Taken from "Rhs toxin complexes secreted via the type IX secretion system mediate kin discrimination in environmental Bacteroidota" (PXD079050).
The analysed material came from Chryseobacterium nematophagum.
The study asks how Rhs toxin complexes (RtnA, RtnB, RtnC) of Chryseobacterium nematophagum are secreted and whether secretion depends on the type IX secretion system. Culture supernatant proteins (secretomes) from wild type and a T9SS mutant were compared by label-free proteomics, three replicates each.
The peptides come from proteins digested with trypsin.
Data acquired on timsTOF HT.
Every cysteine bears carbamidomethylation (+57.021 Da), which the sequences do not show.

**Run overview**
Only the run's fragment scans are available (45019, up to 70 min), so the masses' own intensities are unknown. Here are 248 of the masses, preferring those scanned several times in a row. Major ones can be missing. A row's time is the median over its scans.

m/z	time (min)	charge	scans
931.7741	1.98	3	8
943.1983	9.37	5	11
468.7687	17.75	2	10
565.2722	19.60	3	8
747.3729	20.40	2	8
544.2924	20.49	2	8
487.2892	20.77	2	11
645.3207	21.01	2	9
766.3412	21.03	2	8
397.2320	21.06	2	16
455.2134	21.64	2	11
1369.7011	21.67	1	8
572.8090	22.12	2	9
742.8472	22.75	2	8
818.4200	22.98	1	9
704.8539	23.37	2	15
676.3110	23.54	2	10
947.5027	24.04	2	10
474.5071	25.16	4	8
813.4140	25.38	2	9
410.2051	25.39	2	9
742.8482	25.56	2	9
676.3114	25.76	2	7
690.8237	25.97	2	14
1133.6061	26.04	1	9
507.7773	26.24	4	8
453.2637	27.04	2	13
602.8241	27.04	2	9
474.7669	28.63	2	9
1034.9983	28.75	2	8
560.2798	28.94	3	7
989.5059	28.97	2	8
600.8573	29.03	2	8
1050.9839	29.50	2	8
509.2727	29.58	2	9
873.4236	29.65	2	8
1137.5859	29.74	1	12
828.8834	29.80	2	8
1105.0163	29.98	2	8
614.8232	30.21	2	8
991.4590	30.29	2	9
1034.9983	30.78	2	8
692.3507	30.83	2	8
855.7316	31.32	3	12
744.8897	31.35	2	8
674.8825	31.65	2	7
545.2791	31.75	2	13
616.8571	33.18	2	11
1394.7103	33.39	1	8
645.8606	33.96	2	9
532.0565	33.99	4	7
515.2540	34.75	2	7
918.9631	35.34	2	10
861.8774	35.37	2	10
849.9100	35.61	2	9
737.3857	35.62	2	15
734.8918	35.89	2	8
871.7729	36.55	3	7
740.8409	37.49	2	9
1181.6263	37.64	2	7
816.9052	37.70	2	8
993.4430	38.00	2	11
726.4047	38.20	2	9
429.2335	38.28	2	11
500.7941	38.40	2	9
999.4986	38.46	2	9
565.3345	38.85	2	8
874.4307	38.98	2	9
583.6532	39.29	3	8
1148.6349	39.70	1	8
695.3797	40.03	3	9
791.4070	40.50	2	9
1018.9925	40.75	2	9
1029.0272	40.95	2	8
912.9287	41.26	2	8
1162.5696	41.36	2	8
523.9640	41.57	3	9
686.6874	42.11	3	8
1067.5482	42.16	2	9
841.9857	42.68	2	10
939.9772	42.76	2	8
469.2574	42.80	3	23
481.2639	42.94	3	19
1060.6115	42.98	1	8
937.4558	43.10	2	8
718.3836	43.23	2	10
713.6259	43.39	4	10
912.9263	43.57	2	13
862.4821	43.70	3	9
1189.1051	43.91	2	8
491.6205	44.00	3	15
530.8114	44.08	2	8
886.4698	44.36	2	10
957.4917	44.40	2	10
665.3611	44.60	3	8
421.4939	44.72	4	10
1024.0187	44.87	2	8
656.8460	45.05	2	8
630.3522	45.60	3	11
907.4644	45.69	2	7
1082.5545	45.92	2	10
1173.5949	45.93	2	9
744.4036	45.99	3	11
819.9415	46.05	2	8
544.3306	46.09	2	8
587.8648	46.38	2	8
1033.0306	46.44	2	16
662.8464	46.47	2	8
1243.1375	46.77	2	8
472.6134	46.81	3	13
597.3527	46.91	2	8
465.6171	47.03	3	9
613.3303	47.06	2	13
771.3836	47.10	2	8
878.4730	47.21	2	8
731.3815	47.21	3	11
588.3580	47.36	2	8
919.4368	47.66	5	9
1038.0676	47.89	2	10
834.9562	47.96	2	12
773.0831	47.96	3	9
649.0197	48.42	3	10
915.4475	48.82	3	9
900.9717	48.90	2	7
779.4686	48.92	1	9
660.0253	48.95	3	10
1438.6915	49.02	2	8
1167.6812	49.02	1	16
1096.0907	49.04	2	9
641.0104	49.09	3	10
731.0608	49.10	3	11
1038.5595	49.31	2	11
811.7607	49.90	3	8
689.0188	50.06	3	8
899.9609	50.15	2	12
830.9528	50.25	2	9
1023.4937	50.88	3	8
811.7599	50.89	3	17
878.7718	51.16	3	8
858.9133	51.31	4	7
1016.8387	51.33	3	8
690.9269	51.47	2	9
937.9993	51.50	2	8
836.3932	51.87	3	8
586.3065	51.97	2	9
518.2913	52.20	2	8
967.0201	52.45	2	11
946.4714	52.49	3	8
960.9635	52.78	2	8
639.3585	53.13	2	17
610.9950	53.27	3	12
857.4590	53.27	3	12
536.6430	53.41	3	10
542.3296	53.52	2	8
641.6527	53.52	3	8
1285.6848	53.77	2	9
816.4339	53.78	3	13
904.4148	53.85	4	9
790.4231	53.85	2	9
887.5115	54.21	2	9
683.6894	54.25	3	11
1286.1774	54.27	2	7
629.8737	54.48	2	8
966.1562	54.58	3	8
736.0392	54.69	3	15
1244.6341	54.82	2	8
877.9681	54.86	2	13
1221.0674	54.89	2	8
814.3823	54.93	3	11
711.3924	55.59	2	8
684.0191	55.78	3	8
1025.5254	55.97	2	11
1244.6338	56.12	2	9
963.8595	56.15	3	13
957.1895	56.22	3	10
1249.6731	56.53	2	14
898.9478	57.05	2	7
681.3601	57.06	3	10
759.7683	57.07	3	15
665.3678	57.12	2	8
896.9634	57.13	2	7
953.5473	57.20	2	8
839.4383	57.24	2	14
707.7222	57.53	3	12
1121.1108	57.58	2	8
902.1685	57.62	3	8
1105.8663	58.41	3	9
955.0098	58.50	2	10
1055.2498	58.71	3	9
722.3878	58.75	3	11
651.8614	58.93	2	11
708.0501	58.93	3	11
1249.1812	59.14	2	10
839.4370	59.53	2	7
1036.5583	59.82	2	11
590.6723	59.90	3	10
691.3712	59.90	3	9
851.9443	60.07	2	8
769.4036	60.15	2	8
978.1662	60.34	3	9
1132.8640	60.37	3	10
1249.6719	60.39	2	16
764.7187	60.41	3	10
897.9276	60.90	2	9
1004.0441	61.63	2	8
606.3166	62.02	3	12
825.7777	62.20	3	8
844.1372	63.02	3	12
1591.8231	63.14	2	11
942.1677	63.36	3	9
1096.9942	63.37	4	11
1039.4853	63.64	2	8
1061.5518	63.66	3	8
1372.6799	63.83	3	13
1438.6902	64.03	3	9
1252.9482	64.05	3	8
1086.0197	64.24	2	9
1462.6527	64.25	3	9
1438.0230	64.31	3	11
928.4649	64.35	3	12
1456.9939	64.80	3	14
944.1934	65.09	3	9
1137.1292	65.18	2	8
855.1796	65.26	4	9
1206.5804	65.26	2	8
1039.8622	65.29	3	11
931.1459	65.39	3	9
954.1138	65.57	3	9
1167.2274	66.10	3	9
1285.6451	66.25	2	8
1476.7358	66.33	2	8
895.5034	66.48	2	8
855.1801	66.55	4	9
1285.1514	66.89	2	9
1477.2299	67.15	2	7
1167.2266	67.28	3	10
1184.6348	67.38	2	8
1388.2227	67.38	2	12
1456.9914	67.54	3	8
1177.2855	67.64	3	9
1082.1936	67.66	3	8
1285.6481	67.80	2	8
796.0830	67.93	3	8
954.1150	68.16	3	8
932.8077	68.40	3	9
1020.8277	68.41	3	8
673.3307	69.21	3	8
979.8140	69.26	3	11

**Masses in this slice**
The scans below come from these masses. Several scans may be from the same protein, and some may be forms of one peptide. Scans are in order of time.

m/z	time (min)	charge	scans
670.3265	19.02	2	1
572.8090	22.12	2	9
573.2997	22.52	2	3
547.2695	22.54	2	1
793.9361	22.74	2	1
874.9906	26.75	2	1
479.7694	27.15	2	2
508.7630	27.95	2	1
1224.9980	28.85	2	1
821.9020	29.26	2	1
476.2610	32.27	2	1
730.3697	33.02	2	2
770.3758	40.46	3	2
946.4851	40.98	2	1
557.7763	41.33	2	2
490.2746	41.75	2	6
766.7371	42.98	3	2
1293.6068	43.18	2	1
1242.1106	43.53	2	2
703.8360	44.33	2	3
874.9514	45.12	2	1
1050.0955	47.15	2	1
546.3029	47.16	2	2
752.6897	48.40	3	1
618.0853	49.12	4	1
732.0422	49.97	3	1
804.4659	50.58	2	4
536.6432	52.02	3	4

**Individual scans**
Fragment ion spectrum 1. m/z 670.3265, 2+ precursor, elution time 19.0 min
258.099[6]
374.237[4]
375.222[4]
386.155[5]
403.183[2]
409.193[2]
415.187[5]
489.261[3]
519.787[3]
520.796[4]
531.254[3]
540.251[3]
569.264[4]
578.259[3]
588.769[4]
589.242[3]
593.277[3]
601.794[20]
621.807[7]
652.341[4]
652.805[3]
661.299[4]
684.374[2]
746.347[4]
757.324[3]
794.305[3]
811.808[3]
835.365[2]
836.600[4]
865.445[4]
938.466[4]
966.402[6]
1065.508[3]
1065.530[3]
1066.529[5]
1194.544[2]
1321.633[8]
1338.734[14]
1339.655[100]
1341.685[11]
Likeliest peptide: HHQAYVDN(+0.98)LNK (70%); or HHQ(+0.98)AYVDNLNK (25%)
What each peak is for the leading candidate:
374.237: y3
386.155: b3-NH3
403.183: b3
489.261: y4
531.254: b9-H2O 2+
540.251: b9 2+
593.277: y10-NH3 2+
601.794: y10 2+
966.402: b8
1065.530: y9

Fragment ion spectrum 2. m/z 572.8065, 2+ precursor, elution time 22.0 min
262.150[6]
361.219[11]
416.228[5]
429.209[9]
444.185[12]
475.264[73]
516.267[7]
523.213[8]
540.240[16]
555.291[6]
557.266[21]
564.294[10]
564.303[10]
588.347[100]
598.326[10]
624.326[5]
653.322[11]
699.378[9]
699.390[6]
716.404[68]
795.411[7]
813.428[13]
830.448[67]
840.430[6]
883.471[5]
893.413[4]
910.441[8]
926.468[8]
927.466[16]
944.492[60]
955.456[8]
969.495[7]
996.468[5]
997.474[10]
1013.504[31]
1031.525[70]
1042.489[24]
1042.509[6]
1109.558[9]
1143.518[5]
Likeliest peptide: ISNNQINVSR (99%)
What each peak is:
262.150: y2
361.219: y3
429.209: b4
444.185: SNNQ internal
475.264: y4
516.267: y9 2+
540.240: b5-NH3
557.266: b5
564.294: precursor-NH3 2+
588.347: y5
653.322: b6-NH3
699.378: y6-NH3
716.404: y6
813.428: y7-NH3
830.448: y7
883.471: b8
926.468: y8-H2O
927.466: y8-NH3
944.492: y8
1013.504: y9-H2O
1031.525: y9

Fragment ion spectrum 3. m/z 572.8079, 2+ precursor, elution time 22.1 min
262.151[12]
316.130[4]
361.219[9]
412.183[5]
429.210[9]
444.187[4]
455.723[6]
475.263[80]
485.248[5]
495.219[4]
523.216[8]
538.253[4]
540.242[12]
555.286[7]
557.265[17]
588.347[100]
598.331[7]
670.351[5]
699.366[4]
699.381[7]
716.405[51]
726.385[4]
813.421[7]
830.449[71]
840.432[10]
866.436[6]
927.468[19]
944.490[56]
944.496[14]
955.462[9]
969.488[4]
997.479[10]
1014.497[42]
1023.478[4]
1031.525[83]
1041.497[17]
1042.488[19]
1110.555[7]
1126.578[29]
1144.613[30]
Same precursor as scan 2 and at about the same time. The peaks in common include that scan's y2, y3, y4, y5, y6, y7, y8 and y9.
Likeliest peptide: ISNNQINVSR (99%)
What each peak is:
262.151: y2
361.219: y3
412.183: b4-NH3
429.210: b4
444.187: SNNQ internal
475.263: y4
540.242: b5-NH3
557.265: b5
588.347: y5
670.351: b6
699.381: y6-NH3
716.405: y6
813.421: y7-NH3
830.449: y7
866.436: b8-NH3
927.468: y8-NH3
944.490: y8
1014.497: y9-NH3
1031.525: y9
1144.613: precursor

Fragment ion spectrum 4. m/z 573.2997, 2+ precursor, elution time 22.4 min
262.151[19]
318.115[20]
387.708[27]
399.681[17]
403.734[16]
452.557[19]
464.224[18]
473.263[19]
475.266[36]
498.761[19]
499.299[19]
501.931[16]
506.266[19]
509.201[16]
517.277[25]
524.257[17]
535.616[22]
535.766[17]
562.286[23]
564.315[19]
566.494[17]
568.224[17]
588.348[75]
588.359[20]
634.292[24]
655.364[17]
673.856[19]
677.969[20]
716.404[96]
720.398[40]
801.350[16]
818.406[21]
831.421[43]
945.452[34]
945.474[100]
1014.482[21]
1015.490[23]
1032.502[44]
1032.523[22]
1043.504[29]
Compared with scan 3, this peptide measures about 0.98 Da heavier. The peaks in common include scan 3's y2, y4, y5 and y6. Shifted by that mass: that scan's y7 to 831.421, y8 to 945.474, y9 to 1032.502.
Likeliest peptide: ISNN(+0.98)QINVSR (95%)
What each peak is:
262.151: y2
475.266: y4
588.348: y5
716.404: y6
831.421: y7
945.474: y8
1014.482: y9-H2O
1015.490: y9-NH3
1032.502: y9

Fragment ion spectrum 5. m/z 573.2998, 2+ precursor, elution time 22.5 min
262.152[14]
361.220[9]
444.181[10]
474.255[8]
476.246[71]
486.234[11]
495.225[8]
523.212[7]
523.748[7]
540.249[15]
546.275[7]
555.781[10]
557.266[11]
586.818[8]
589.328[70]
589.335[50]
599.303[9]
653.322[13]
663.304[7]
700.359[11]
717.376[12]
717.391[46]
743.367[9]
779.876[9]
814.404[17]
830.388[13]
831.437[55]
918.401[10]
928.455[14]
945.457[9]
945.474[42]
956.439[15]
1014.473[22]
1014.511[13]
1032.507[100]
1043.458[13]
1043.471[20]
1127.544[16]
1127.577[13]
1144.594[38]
Likeliest peptide: ISNNQIDVSR (99%)
What each peak is:
262.152: y2
361.220: y3
444.181: SNNQ internal
476.246: y4
540.249: b5-NH3
557.266: b5
589.328: y5
653.322: b6-NH3
700.359: y6-NH3
717.391: y6
814.404: y7-NH3
831.437: y7
928.455: y8-NH3
945.474: y8
1014.511: y9-H2O
1032.507: y9

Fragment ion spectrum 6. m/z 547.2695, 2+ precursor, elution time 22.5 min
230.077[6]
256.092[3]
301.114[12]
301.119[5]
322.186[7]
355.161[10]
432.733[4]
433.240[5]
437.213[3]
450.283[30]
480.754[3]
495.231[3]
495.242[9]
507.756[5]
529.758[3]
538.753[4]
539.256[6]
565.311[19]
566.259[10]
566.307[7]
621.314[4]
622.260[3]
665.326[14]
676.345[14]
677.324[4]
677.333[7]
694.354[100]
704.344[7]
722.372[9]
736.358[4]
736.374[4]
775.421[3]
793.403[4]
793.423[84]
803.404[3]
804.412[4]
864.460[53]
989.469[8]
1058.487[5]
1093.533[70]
Likeliest peptide: DNAVEDFRK (99%)
What each peak is:
230.077: b2
301.114: b3
432.733: y7 2+
450.283: y3
480.754: y8-H2O 2+
538.753: precursor-NH3 2+
565.311: y4
676.345: y5-H2O
677.324: y5-NH3
694.354: y5
793.423: y6
864.460: y7
1093.533: precursor

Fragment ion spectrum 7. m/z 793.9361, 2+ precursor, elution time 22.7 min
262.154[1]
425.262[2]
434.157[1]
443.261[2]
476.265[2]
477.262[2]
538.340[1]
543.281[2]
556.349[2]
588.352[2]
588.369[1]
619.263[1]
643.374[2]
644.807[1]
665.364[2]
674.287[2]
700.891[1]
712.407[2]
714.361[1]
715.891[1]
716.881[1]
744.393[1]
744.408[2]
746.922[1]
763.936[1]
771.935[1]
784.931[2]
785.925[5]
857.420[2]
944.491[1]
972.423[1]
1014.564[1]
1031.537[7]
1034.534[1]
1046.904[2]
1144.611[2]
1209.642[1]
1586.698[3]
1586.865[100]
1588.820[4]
Relative to scan 3, the neutral mass is about 442.26 Da heavier. The peaks in common include that scan's y2, y5, y8 and y9.
Likeliest peptide: VGTGKISNNQINVSR (99%)
What each peak is:
262.154: y2
443.261: b5
538.340: b6-H2O
556.349: b6
588.352: y5
643.374: b7
665.364: y12 2+
715.891: y13 2+
744.393: y14 2+
784.931: precursor-H2O 2+
944.491: y8
1031.537: y9
1144.611: y10
1209.642: b12-NH3
1586.865: precursor

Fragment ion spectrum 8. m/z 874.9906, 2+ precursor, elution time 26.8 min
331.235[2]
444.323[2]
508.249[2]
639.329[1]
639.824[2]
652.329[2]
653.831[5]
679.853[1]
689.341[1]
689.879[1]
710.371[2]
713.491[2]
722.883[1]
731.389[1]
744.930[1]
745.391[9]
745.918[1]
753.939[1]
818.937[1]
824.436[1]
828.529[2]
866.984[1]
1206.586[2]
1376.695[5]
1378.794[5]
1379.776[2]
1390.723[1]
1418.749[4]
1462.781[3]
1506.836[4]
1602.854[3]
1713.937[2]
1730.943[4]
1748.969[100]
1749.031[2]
Likeliest peptide: IEQHGNNKDVAVIAIK (99%)
What each peak is:
331.235: y3
444.323: y4
508.249: b4
713.491: y7
744.930: y14-H2O 2+
745.391: b14 2+
828.529: y8
1206.586: b11
1378.794: y13
1418.749: b13
1506.836: y14
1602.854: b15
1748.969: precursor

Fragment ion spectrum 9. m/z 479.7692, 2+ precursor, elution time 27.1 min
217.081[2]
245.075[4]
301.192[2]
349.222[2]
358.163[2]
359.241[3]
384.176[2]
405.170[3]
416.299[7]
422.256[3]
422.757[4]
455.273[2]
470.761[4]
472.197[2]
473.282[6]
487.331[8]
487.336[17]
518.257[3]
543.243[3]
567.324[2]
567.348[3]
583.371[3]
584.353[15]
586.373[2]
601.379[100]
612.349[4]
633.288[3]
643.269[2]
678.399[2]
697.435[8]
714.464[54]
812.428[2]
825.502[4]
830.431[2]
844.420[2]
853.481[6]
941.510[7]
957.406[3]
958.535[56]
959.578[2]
Likeliest peptide: DEINALKR (75%)
What each peak is:
217.081: a2
245.075: b2
301.192: y5 2+
349.222: y6-NH3 2+
358.163: b3
416.299: y3
422.256: y7 2+
470.761: precursor-H2O 2+
487.336: y4
543.243: b5
584.353: y5-NH3
601.379: y5
697.435: y6-NH3
714.464: y6
825.502: y7-H2O
958.535: precursor

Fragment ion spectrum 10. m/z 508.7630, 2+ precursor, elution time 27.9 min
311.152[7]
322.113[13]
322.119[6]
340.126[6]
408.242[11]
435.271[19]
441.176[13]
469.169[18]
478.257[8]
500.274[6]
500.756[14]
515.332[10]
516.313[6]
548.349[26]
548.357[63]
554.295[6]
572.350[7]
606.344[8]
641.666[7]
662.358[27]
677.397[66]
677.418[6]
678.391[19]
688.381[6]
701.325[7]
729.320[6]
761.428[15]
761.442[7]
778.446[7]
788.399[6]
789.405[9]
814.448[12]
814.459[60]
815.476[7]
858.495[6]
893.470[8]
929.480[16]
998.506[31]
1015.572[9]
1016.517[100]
Likeliest peptide: SDHIFIER (90%)
What each peak is:
322.113: b3-H2O
340.126: b3
677.397: y5
814.459: y6
929.480: y7
1016.517: precursor

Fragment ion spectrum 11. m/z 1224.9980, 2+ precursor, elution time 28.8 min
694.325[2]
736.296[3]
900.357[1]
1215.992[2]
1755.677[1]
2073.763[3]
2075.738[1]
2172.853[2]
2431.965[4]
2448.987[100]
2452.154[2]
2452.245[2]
Likeliest peptide: YIVGTCPNCGNENAYGDQCEK (60%)
What each peak is:
694.325: b6
736.296: y6
1215.992: precursor-H2O 2+
1755.677: y15
2073.763: y18
2172.853: y19
2448.987: precursor

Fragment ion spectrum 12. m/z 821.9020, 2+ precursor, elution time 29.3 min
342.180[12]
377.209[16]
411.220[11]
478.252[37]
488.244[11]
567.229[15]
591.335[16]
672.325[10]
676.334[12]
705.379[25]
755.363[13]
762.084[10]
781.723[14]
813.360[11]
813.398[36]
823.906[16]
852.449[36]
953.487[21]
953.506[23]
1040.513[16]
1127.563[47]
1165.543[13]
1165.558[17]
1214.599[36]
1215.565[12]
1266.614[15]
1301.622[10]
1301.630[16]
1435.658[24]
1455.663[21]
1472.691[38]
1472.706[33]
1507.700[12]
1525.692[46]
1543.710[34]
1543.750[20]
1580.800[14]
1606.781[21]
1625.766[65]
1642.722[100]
Likeliest peptide: VAGNSSSSTFNITTEK (99%)
What each peak is:
342.180: b4
377.209: y3
478.252: y4
591.335: y5
705.379: y6
813.398: precursor-NH3 2+
852.449: y7
953.487: y8
1040.513: y9
1127.563: y10
1165.543: b12
1214.599: y11
1266.614: b13
1301.622: y12
1455.663: y14-NH3
1472.691: y14
1525.692: y15-H2O
1543.710: y15

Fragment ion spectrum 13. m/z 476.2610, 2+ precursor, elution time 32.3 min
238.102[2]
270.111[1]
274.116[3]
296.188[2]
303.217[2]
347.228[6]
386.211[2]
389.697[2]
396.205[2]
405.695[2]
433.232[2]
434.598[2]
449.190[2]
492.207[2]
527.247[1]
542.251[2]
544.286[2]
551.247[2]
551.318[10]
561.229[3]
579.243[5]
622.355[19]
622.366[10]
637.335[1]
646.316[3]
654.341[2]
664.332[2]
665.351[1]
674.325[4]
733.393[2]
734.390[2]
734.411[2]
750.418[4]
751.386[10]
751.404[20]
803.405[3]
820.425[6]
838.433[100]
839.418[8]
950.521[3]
Likeliest peptide: ISEAGFSIK (99%)
What each peak is:
347.228: y3
551.318: y5
622.355: y6
733.393: y7-H2O
751.404: y7
820.425: y8-H2O
838.433: y8

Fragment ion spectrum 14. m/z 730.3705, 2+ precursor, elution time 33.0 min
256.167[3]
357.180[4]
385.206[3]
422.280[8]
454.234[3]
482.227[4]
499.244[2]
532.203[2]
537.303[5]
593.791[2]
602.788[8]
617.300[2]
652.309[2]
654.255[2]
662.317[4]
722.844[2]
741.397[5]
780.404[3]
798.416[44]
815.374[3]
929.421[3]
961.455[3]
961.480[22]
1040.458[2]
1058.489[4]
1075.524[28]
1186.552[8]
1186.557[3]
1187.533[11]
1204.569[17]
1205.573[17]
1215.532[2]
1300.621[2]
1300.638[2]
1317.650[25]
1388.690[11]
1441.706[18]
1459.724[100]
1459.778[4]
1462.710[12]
Likeliest peptide: AAIENYGGFDKFK (99%)
What each peak is:
256.167: b3
357.180: IEN internal
385.206: b4
422.280: y3
482.227: b5-NH3
537.303: y4
602.788: y10 2+
662.317: b6
741.397: y6
780.404: y7-H2O
798.416: y7
961.480: y8
1058.489: y9-NH3
1075.524: y9
1186.552: y10-H2O
1187.533: y10-NH3
1204.569: y10
1205.573: y10 isotope
1300.621: y11-NH3
1317.650: y11
1388.690: y12
1459.724: precursor

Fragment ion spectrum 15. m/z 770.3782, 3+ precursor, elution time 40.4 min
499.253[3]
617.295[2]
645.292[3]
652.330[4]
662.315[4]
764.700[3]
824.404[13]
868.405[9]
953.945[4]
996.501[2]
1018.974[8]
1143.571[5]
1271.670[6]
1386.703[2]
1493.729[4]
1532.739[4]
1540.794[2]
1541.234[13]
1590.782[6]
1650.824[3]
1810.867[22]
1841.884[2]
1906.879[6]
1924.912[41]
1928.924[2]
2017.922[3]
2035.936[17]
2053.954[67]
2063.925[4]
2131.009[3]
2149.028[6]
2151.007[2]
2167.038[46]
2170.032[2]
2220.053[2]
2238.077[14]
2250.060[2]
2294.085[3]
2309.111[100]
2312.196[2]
Relative to scan 14, the neutral mass is about 849.39 Da heavier. The peaks in common include scan 14's b6. Shifted by that mass: scan 14's y3 to 1271.670 (y11 here), y4 to 1386.703 (y12 here), y6 to 1590.782 (y14 here), y8 to 1810.867 (y16 here), y9 to 1924.912 (y17 here).
Likeliest peptide: AAIENYGGFDKFKTDFSEAAK (99%)
What each peak is:
499.253: b5
645.292: b6-NH3
652.330: y6
662.315: b6
764.700: precursor-NH3 3+
824.404: y15 2+
868.405: y8
953.945: y17-H2O 2+
996.501: y9
1018.974: y18-NH3 2+
1143.571: y10
1271.670: y11
1386.703: y12
1590.782: y14
1810.867: y16
1924.912: y17
2035.936: y18-H2O
2053.954: y18
2149.028: y19-H2O
2167.038: y19
2220.053: y20-H2O
2238.077: y20
2309.111: precursor

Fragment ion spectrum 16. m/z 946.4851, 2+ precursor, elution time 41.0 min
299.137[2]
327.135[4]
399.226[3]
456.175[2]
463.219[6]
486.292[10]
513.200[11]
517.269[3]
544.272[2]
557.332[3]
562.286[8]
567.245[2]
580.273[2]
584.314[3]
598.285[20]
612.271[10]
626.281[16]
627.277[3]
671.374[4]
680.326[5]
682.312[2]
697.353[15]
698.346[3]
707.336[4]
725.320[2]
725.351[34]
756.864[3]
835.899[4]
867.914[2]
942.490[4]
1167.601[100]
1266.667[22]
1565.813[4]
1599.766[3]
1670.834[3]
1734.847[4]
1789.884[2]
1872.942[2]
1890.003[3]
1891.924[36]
Likeliest peptide: YYEGIVPQGDVNAPELK (99%)
What each peak is:
299.137: a2
327.135: b2
399.226: EGIV internal
456.175: b3
463.219: YEGI internal
486.292: y4
513.200: b4
557.332: y5
598.285: a5
626.281: b5
671.374: y6
697.353: a6
707.336: b6-H2O
725.351: b6
942.490: y9
1167.601: y11
1266.667: y12
1565.813: y15

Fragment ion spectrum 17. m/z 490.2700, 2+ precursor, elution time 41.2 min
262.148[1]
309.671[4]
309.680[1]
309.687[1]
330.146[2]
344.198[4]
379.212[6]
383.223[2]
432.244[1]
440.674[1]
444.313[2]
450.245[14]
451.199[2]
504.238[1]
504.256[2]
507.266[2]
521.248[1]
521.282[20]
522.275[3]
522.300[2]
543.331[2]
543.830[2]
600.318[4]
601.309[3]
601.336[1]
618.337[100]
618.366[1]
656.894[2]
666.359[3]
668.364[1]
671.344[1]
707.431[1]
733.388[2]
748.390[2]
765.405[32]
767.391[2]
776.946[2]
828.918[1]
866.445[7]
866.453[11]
Likeliest peptide: LTFPAAGFR (99%)
What each peak is:
309.671: y6 2+
344.198: b3-H2O
379.212: y3
450.245: y4
504.256: y5-NH3
521.282: y5
601.309: y6-NH3
601.336: b6
618.337: y6
765.405: y7
866.453: y8

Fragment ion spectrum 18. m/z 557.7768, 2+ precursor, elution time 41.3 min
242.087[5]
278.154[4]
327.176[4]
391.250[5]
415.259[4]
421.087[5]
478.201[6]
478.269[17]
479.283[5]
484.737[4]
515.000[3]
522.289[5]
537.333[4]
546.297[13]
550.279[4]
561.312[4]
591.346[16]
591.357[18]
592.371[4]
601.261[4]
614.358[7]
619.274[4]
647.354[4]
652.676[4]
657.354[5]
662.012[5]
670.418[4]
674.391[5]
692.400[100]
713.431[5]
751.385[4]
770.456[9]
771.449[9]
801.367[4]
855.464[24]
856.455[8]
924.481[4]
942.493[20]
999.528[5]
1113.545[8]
Likeliest peptide: N(+0.98)GSYTLSIMK (98%)
What each peak is:
278.154: y2
478.269: y4
591.357: y5
619.274: b6-H2O
674.391: y6-H2O
692.400: y6
855.464: y7
924.481: y8-H2O
942.493: y8
999.528: y9

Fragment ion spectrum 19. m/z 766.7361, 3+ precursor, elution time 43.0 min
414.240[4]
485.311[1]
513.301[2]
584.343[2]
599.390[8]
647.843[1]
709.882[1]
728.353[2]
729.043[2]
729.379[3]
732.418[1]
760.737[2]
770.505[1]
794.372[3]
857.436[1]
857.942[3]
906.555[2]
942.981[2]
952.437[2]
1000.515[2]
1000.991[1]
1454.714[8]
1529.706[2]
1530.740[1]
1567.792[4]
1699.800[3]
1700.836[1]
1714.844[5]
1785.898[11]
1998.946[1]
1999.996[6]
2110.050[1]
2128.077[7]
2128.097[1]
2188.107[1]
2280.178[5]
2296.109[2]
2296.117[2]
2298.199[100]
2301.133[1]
Likeliest peptide: LGKDVAFICGSDEHGIPITIR (99%)
What each peak is:
414.240: b4
485.311: y4-NH3
513.301: b5
584.343: b6
599.390: y5
647.843: y12 2+
729.043: y20 3+
729.379: y20 3+ isotope
760.737: precursor-H2O 3+
857.942: y15 2+
906.555: y8
942.981: y17 2+
1000.515: y18 2+
1454.714: y13
1529.706: b14
1567.792: y14
1699.800: b16
1714.844: y15
1785.898: y16
1999.996: y18
2110.050: y19-H2O
2128.077: y19
2298.199: precursor

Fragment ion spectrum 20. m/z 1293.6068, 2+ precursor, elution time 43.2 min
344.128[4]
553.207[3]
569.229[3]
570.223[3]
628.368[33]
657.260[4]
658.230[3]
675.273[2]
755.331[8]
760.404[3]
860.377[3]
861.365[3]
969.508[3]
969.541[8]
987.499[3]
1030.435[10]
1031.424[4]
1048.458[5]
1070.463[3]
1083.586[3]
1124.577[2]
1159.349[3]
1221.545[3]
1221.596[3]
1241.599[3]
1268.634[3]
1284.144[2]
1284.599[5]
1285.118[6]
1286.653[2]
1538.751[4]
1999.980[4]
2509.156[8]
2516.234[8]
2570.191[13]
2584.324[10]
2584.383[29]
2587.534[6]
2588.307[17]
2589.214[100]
Likeliest peptide: NNDGSVSVSSTPNQ(+0.98)DNPLMPVADVK (50%); or NNDGSVSVSSTPN(+0.98)QDNPLMPVADVK (35%)
What each peak is for the leading candidate:
569.229: b6-H2O
570.223: b6-NH3
628.368: y6
755.331: b8-H2O
860.377: b9
969.541: y9
1030.435: b11-H2O
1031.424: b11-NH3
1048.458: b11
1083.586: y10
1284.599: precursor-H2O 2+
1538.751: y14
1999.980: y19

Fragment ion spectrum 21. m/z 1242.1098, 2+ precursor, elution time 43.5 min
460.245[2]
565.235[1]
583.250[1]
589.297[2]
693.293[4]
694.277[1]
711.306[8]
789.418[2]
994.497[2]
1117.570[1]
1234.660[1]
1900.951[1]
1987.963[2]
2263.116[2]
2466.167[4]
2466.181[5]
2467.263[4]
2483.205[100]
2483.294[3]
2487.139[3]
Likeliest peptide: GYFQSQPLTTENSIQSLENAQK (90%)
What each peak is:
460.245: y4
565.235: b5-H2O
583.250: b5
589.297: y5
693.293: b6-H2O
694.277: b6-NH3
711.306: b6
789.418: y7
994.497: y18 2+
1117.570: y10
1900.951: y17
1987.963: y18
2263.116: y20
2483.205: precursor

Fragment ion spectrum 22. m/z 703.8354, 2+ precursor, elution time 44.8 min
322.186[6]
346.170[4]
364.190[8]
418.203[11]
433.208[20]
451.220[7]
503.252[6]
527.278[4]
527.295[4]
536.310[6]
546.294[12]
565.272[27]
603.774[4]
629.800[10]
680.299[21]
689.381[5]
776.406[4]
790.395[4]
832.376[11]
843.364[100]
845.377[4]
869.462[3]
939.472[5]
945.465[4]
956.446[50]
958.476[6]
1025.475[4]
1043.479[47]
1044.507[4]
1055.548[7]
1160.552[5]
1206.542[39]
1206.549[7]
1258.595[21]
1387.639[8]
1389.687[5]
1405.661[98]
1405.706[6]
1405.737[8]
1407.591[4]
Likeliest peptide: SIYSIYDFGGQ(+0.98)R (95%)
What each peak is:
364.190: b3
418.203: y4
433.208: b4-H2O
451.220: b4
546.294: b5-H2O
565.272: y5
603.774: y10 2+
680.299: y6
843.364: y7
956.446: y8
1025.475: y9-H2O
1043.479: y9
1206.542: y10

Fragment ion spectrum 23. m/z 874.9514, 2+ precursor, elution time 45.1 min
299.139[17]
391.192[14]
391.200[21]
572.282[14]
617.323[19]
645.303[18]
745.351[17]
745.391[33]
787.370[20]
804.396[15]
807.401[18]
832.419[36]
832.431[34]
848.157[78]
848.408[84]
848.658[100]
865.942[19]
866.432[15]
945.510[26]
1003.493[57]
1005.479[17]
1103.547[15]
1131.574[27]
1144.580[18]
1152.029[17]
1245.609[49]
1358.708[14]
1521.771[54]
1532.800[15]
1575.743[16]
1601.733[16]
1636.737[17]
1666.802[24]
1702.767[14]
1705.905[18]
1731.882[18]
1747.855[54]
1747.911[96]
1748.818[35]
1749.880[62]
Likeliest peptide: VQYLNGELSPEQIMK (99%)
What each peak is:
391.200: b3
745.391: y6
787.370: b7-NH3
804.396: b7
832.419: y7
865.942: precursor-H2O 2+
866.432: precursor-NH3 2+
945.510: y8
1131.574: y10
1245.609: y11
1358.708: y12
1521.771: y13

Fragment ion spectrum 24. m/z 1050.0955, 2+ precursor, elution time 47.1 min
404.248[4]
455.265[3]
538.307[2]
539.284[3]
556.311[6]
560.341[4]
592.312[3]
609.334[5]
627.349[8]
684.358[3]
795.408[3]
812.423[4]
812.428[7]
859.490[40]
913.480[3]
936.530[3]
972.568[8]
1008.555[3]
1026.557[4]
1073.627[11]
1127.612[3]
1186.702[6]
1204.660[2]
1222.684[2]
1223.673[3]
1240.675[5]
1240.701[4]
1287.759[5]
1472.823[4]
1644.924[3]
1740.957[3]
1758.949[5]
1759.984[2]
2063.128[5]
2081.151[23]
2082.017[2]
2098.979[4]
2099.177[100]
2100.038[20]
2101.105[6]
Likeliest peptide: LNINTAGQTLTLPTTGVTVGK (99%)
What each peak is:
404.248: y4
455.265: b4
538.307: b5-H2O
539.284: b5-NH3
556.311: b5
560.341: y6
609.334: b6-H2O
627.349: b6
684.358: b7
795.408: b8-NH3
812.428: b8
859.490: y9
913.480: b9
936.530: y19 2+
972.568: y10
1008.555: b10-H2O
1026.557: b10
1073.627: y11
1127.612: b11
1186.702: y12
1222.684: b12-H2O
1223.673: b12-NH3
1240.701: b12
1287.759: y13
1472.823: y15
1644.924: y17
1740.957: y18-H2O
1758.949: y18
2099.177: precursor

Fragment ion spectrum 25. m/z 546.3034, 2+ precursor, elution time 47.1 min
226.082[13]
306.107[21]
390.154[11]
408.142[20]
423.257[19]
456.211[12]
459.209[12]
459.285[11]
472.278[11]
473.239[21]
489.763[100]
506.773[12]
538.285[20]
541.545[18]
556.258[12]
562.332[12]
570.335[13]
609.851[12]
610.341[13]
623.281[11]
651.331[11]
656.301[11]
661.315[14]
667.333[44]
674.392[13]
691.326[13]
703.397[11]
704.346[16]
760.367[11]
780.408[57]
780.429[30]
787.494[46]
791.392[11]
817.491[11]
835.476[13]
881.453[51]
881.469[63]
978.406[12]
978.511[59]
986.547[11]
Likeliest peptide: LPTLEDYLK (99%)
What each peak is:
423.257: y3
459.209: TLED internal
489.763: y8 2+
538.285: y4
556.258: PTLED internal
651.331: b6-H2O
667.333: y5
780.408: y6
881.469: y7
978.511: y8

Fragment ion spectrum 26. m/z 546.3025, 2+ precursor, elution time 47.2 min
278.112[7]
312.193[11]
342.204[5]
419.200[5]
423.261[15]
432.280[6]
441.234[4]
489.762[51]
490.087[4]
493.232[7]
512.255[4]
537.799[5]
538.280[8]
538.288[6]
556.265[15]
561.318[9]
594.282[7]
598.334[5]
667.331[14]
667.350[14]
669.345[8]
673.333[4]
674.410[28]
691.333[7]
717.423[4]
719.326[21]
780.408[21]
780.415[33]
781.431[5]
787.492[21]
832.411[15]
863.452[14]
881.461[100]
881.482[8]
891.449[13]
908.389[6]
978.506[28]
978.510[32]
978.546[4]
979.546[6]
Same precursor as scan 25 and at about the same time. Shared peaks include that scan's y3, y4, y5, y6, y7, y8 and y8 2+.
Likeliest peptide: LPTLEDYLK (99%)
What each peak is:
312.193: b3
423.261: y3
441.234: y7 2+
489.762: y8 2+
538.288: y4
556.265: PTLED internal
667.331: y5
669.345: b6
719.326: PTLEDY internal
780.415: y6
832.411: b7
863.452: y7-H2O
881.461: y7
978.510: y8

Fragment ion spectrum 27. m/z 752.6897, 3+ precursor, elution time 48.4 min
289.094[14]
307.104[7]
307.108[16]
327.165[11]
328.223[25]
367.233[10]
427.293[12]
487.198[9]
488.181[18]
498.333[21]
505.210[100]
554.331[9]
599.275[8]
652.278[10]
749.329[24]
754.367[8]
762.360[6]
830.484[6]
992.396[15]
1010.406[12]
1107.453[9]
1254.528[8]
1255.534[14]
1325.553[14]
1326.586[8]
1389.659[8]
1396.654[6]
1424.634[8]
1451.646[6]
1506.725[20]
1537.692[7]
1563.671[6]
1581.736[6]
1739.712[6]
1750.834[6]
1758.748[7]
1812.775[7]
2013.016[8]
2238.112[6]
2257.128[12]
Likeliest peptide: unknown

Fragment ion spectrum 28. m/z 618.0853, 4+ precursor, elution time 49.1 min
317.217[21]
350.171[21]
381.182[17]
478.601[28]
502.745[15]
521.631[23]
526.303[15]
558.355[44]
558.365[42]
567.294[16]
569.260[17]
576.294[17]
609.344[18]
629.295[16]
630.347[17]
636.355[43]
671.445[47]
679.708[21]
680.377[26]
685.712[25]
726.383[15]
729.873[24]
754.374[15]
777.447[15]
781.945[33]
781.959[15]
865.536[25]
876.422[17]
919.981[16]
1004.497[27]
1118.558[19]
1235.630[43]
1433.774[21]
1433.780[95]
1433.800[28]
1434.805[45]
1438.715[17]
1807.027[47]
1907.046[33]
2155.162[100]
Likeliest peptide: SNITFTMIKPDAVADGHIGAILGK (90%)
What each peak is:
317.217: y3
350.171: TFT internal
478.601: y15 3+
526.303: y11 2+
558.365: y6
567.294: b10 2+
569.260: PDAVAD internal
636.355: y19 3+
671.445: y7
865.536: y9
1433.774: y15
1907.046: y19
2155.162: y21

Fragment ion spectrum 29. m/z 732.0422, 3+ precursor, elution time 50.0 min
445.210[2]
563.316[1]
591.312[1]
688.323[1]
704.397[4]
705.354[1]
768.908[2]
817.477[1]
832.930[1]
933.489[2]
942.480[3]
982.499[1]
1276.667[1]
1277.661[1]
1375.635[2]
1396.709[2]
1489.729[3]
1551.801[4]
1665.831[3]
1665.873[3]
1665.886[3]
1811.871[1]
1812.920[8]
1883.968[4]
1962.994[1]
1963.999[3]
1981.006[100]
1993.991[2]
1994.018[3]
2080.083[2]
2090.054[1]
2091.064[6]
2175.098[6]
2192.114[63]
Likeliest peptide: NVPAFEFLNLENDKISTSR (90%)
What each peak is:
445.210: PAFE internal
563.316: y5
768.908: y13 2+
933.489: y16-H2O 2+
942.480: y16 2+
982.499: y17-NH3 2+
1276.667: y11
1277.661: y11 isotope
1665.831: y14
1812.920: y15
1883.968: y16
1962.994: y17-H2O
1963.999: y17-NH3
1981.006: y17
2080.083: y18

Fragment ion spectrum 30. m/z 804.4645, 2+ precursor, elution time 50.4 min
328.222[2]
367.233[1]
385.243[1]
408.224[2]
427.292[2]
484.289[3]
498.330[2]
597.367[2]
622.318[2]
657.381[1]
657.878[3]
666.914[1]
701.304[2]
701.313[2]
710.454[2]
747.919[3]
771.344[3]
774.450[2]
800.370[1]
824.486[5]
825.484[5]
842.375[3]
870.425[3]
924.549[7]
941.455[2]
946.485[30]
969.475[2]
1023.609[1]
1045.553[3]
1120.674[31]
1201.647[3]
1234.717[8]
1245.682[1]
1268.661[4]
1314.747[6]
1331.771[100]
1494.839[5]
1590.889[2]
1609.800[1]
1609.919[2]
Likeliest peptide: LYPNPVVDILHISK (99%)
What each peak is:
408.224: PNPV internal
484.289: y4
597.367: y5
622.318: PNPVVD internal
657.381: y12-H2O 2+
657.878: y12-NH3 2+
710.454: y6
747.919: y13 2+
825.484: y7
924.549: y8
1023.609: y9
1120.674: y10
1234.717: y11
1314.747: y12-NH3
1331.771: y12
1494.839: y13

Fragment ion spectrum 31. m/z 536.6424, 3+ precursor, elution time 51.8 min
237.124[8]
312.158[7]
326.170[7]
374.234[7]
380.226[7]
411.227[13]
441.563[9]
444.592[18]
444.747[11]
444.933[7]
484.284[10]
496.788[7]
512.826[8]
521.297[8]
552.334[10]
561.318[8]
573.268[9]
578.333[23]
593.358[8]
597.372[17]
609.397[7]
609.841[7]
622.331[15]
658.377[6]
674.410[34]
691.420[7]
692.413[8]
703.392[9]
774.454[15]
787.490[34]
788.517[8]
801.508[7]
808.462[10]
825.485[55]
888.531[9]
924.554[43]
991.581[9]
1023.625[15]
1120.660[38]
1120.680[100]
The same neutral mass as scan 30, at another charge. Shared peaks include scan 30's y4, y5, y7, y8, y9 and y10.
Likeliest peptide: LYPNPVVDILHISK (90%)
What each peak is:
411.227: PVVD internal
444.592: y12 3+
484.284: y4
552.334: y10-NH3 2+
597.372: y5
808.462: y7-NH3
825.485: y7
924.554: y8
1023.625: y9
1120.680: y10

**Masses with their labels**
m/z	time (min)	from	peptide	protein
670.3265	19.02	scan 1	HHQAYVDN(+0.98)LNK (site uncertain)	Superoxide dismutase (A0A3M7LE33)
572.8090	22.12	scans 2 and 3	ISNNQINVSR	T9SS C-terminal target domain-containing protein (A0A3M7L7U5)
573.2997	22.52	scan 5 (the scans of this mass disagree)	ISNNQIDVSR	T9SS C-terminal target domain-containing protein (A0A3M7L7U5) (or a close relative)
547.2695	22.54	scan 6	DNAVEDFRK	ndk
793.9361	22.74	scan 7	VGTGKISNNQINVSR	T9SS C-terminal target domain-containing protein (A0A3M7L7U5)
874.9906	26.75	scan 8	IEQHGNNKDVAVIAIK	Outer membrane lipoprotein carrier protein LolA (A0A3M7LB71)
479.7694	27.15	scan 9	DEINALKR (uncertain)	-
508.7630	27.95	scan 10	SDHIFIER	a variant or close relative of histidine kinase (A0A3M7L907)
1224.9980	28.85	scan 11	YIVGTCPNCGNENAYGDQCEK (uncertain)	metG, if the peptide is right
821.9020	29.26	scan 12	VAGNSSSSTFNITTEK	T9SS C-terminal target domain-containing protein (A0A3M7LFQ9)
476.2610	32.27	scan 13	ISEAGFSIK	ndk
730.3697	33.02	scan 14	AAIENYGGFDKFK	Superoxide dismutase (A0A3M7LE33)
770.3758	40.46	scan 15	AAIENYGGFDKFKTDFSEAAK	Superoxide dismutase (A0A3M7LE33)
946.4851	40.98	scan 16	YYEGIVPQGDVNAPELK	metG
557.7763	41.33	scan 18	N(+0.98)GSYTLSIMK	T9SS C-terminal target domain-containing protein (A0A3M7L7U5)
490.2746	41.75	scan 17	LTFPAAGFR	Uncharacterized protein (A0A3M7LGT1)
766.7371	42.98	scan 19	LGKDVAFICGSDEHGIPITIR	metG
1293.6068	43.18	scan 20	NNDGSVSVSSTPNQ(+0.98)DNPLMPVADVK (site uncertain)	Superoxide dismutase (A0A3M7LE33)
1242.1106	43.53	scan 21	GYFQSQPLTTENSIQSLENAQK	Glycerophosphodiester phosphodiesterase (A0A3M7L9Z6)
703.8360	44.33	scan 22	SIYSIYDFGGQ(+0.98)R	T9SS C-terminal target domain-containing protein (A0A3M7L7U5)
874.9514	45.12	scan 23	VQYLNGELSPEQIMK	Glycerophosphodiester phosphodiesterase (A0A3M7L9Z6)
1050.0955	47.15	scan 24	LNINTAGQTLTLPTTGVTVGK	T9SS C-terminal target domain-containing protein (A0A3M7LFQ9)
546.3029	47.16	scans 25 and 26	LPTLEDYLK	Glycerophosphodiester phosphodiesterase (A0A3M7L9Z6)
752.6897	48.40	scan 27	unknown	-
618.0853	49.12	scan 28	SNITFTMIKPDAVADGHIGAILGK	ndk
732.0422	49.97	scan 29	NVPAFEFLNLENDKISTSR	metG
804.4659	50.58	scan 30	LYPNPVVDILHISK	T9SS C-terminal target domain-containing protein (A0A3M7L7U5)
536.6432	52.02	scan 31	LYPNPVVDILHISK	T9SS C-terminal target domain-containing protein (A0A3M7L7U5)

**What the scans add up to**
- Scans 1, 14, 15 and 20: 4 peptides of Superoxide dismutase (D1632_03205, A0A3M7LE33). These scans cover residues 31-41, 97-117 and 130-154 of its 198 residues.
- Scans 2, 3, 4, 5, 7, 18, 22, 30 and 31: 6 peptides of T9SS C-terminal target domain-containing protein (D1632_17435, A0A3M7L7U5). These scans cover residues 776-785, 896-909 and 914-940 of its 965 residues. 1 of the peptides could also come from a close relative.
- Scans 6, 13 and 28: 3 peptides of Nucleoside diphosphate kinase (ndk, A0A3M7LCC5). These scans cover residues 2-34 and 79-87 of its 138 residues.
- Scans 12 and 24: 2 peptides of T9SS C-terminal target domain-containing protein (D1632_03355, A0A3M7LFQ9). These scans cover residues 105-120 and 135-155 of its 206 residues.
- Scans 16, 19 and 29: 3 peptides of Methionine--tRNA ligase (metG, A0A3M7LAG3). These scans cover residues 40-60, 320-338 and 405-421 of its 678 residues. Scan 11 may belong here too.
- Scans 21, 23, 25 and 26: 3 peptides of Glycerophosphodiester phosphodiesterase (D1632_14830, A0A3M7L9Z6). These scans cover residues 27-48, 98-106 and 171-185 of its 248 residues.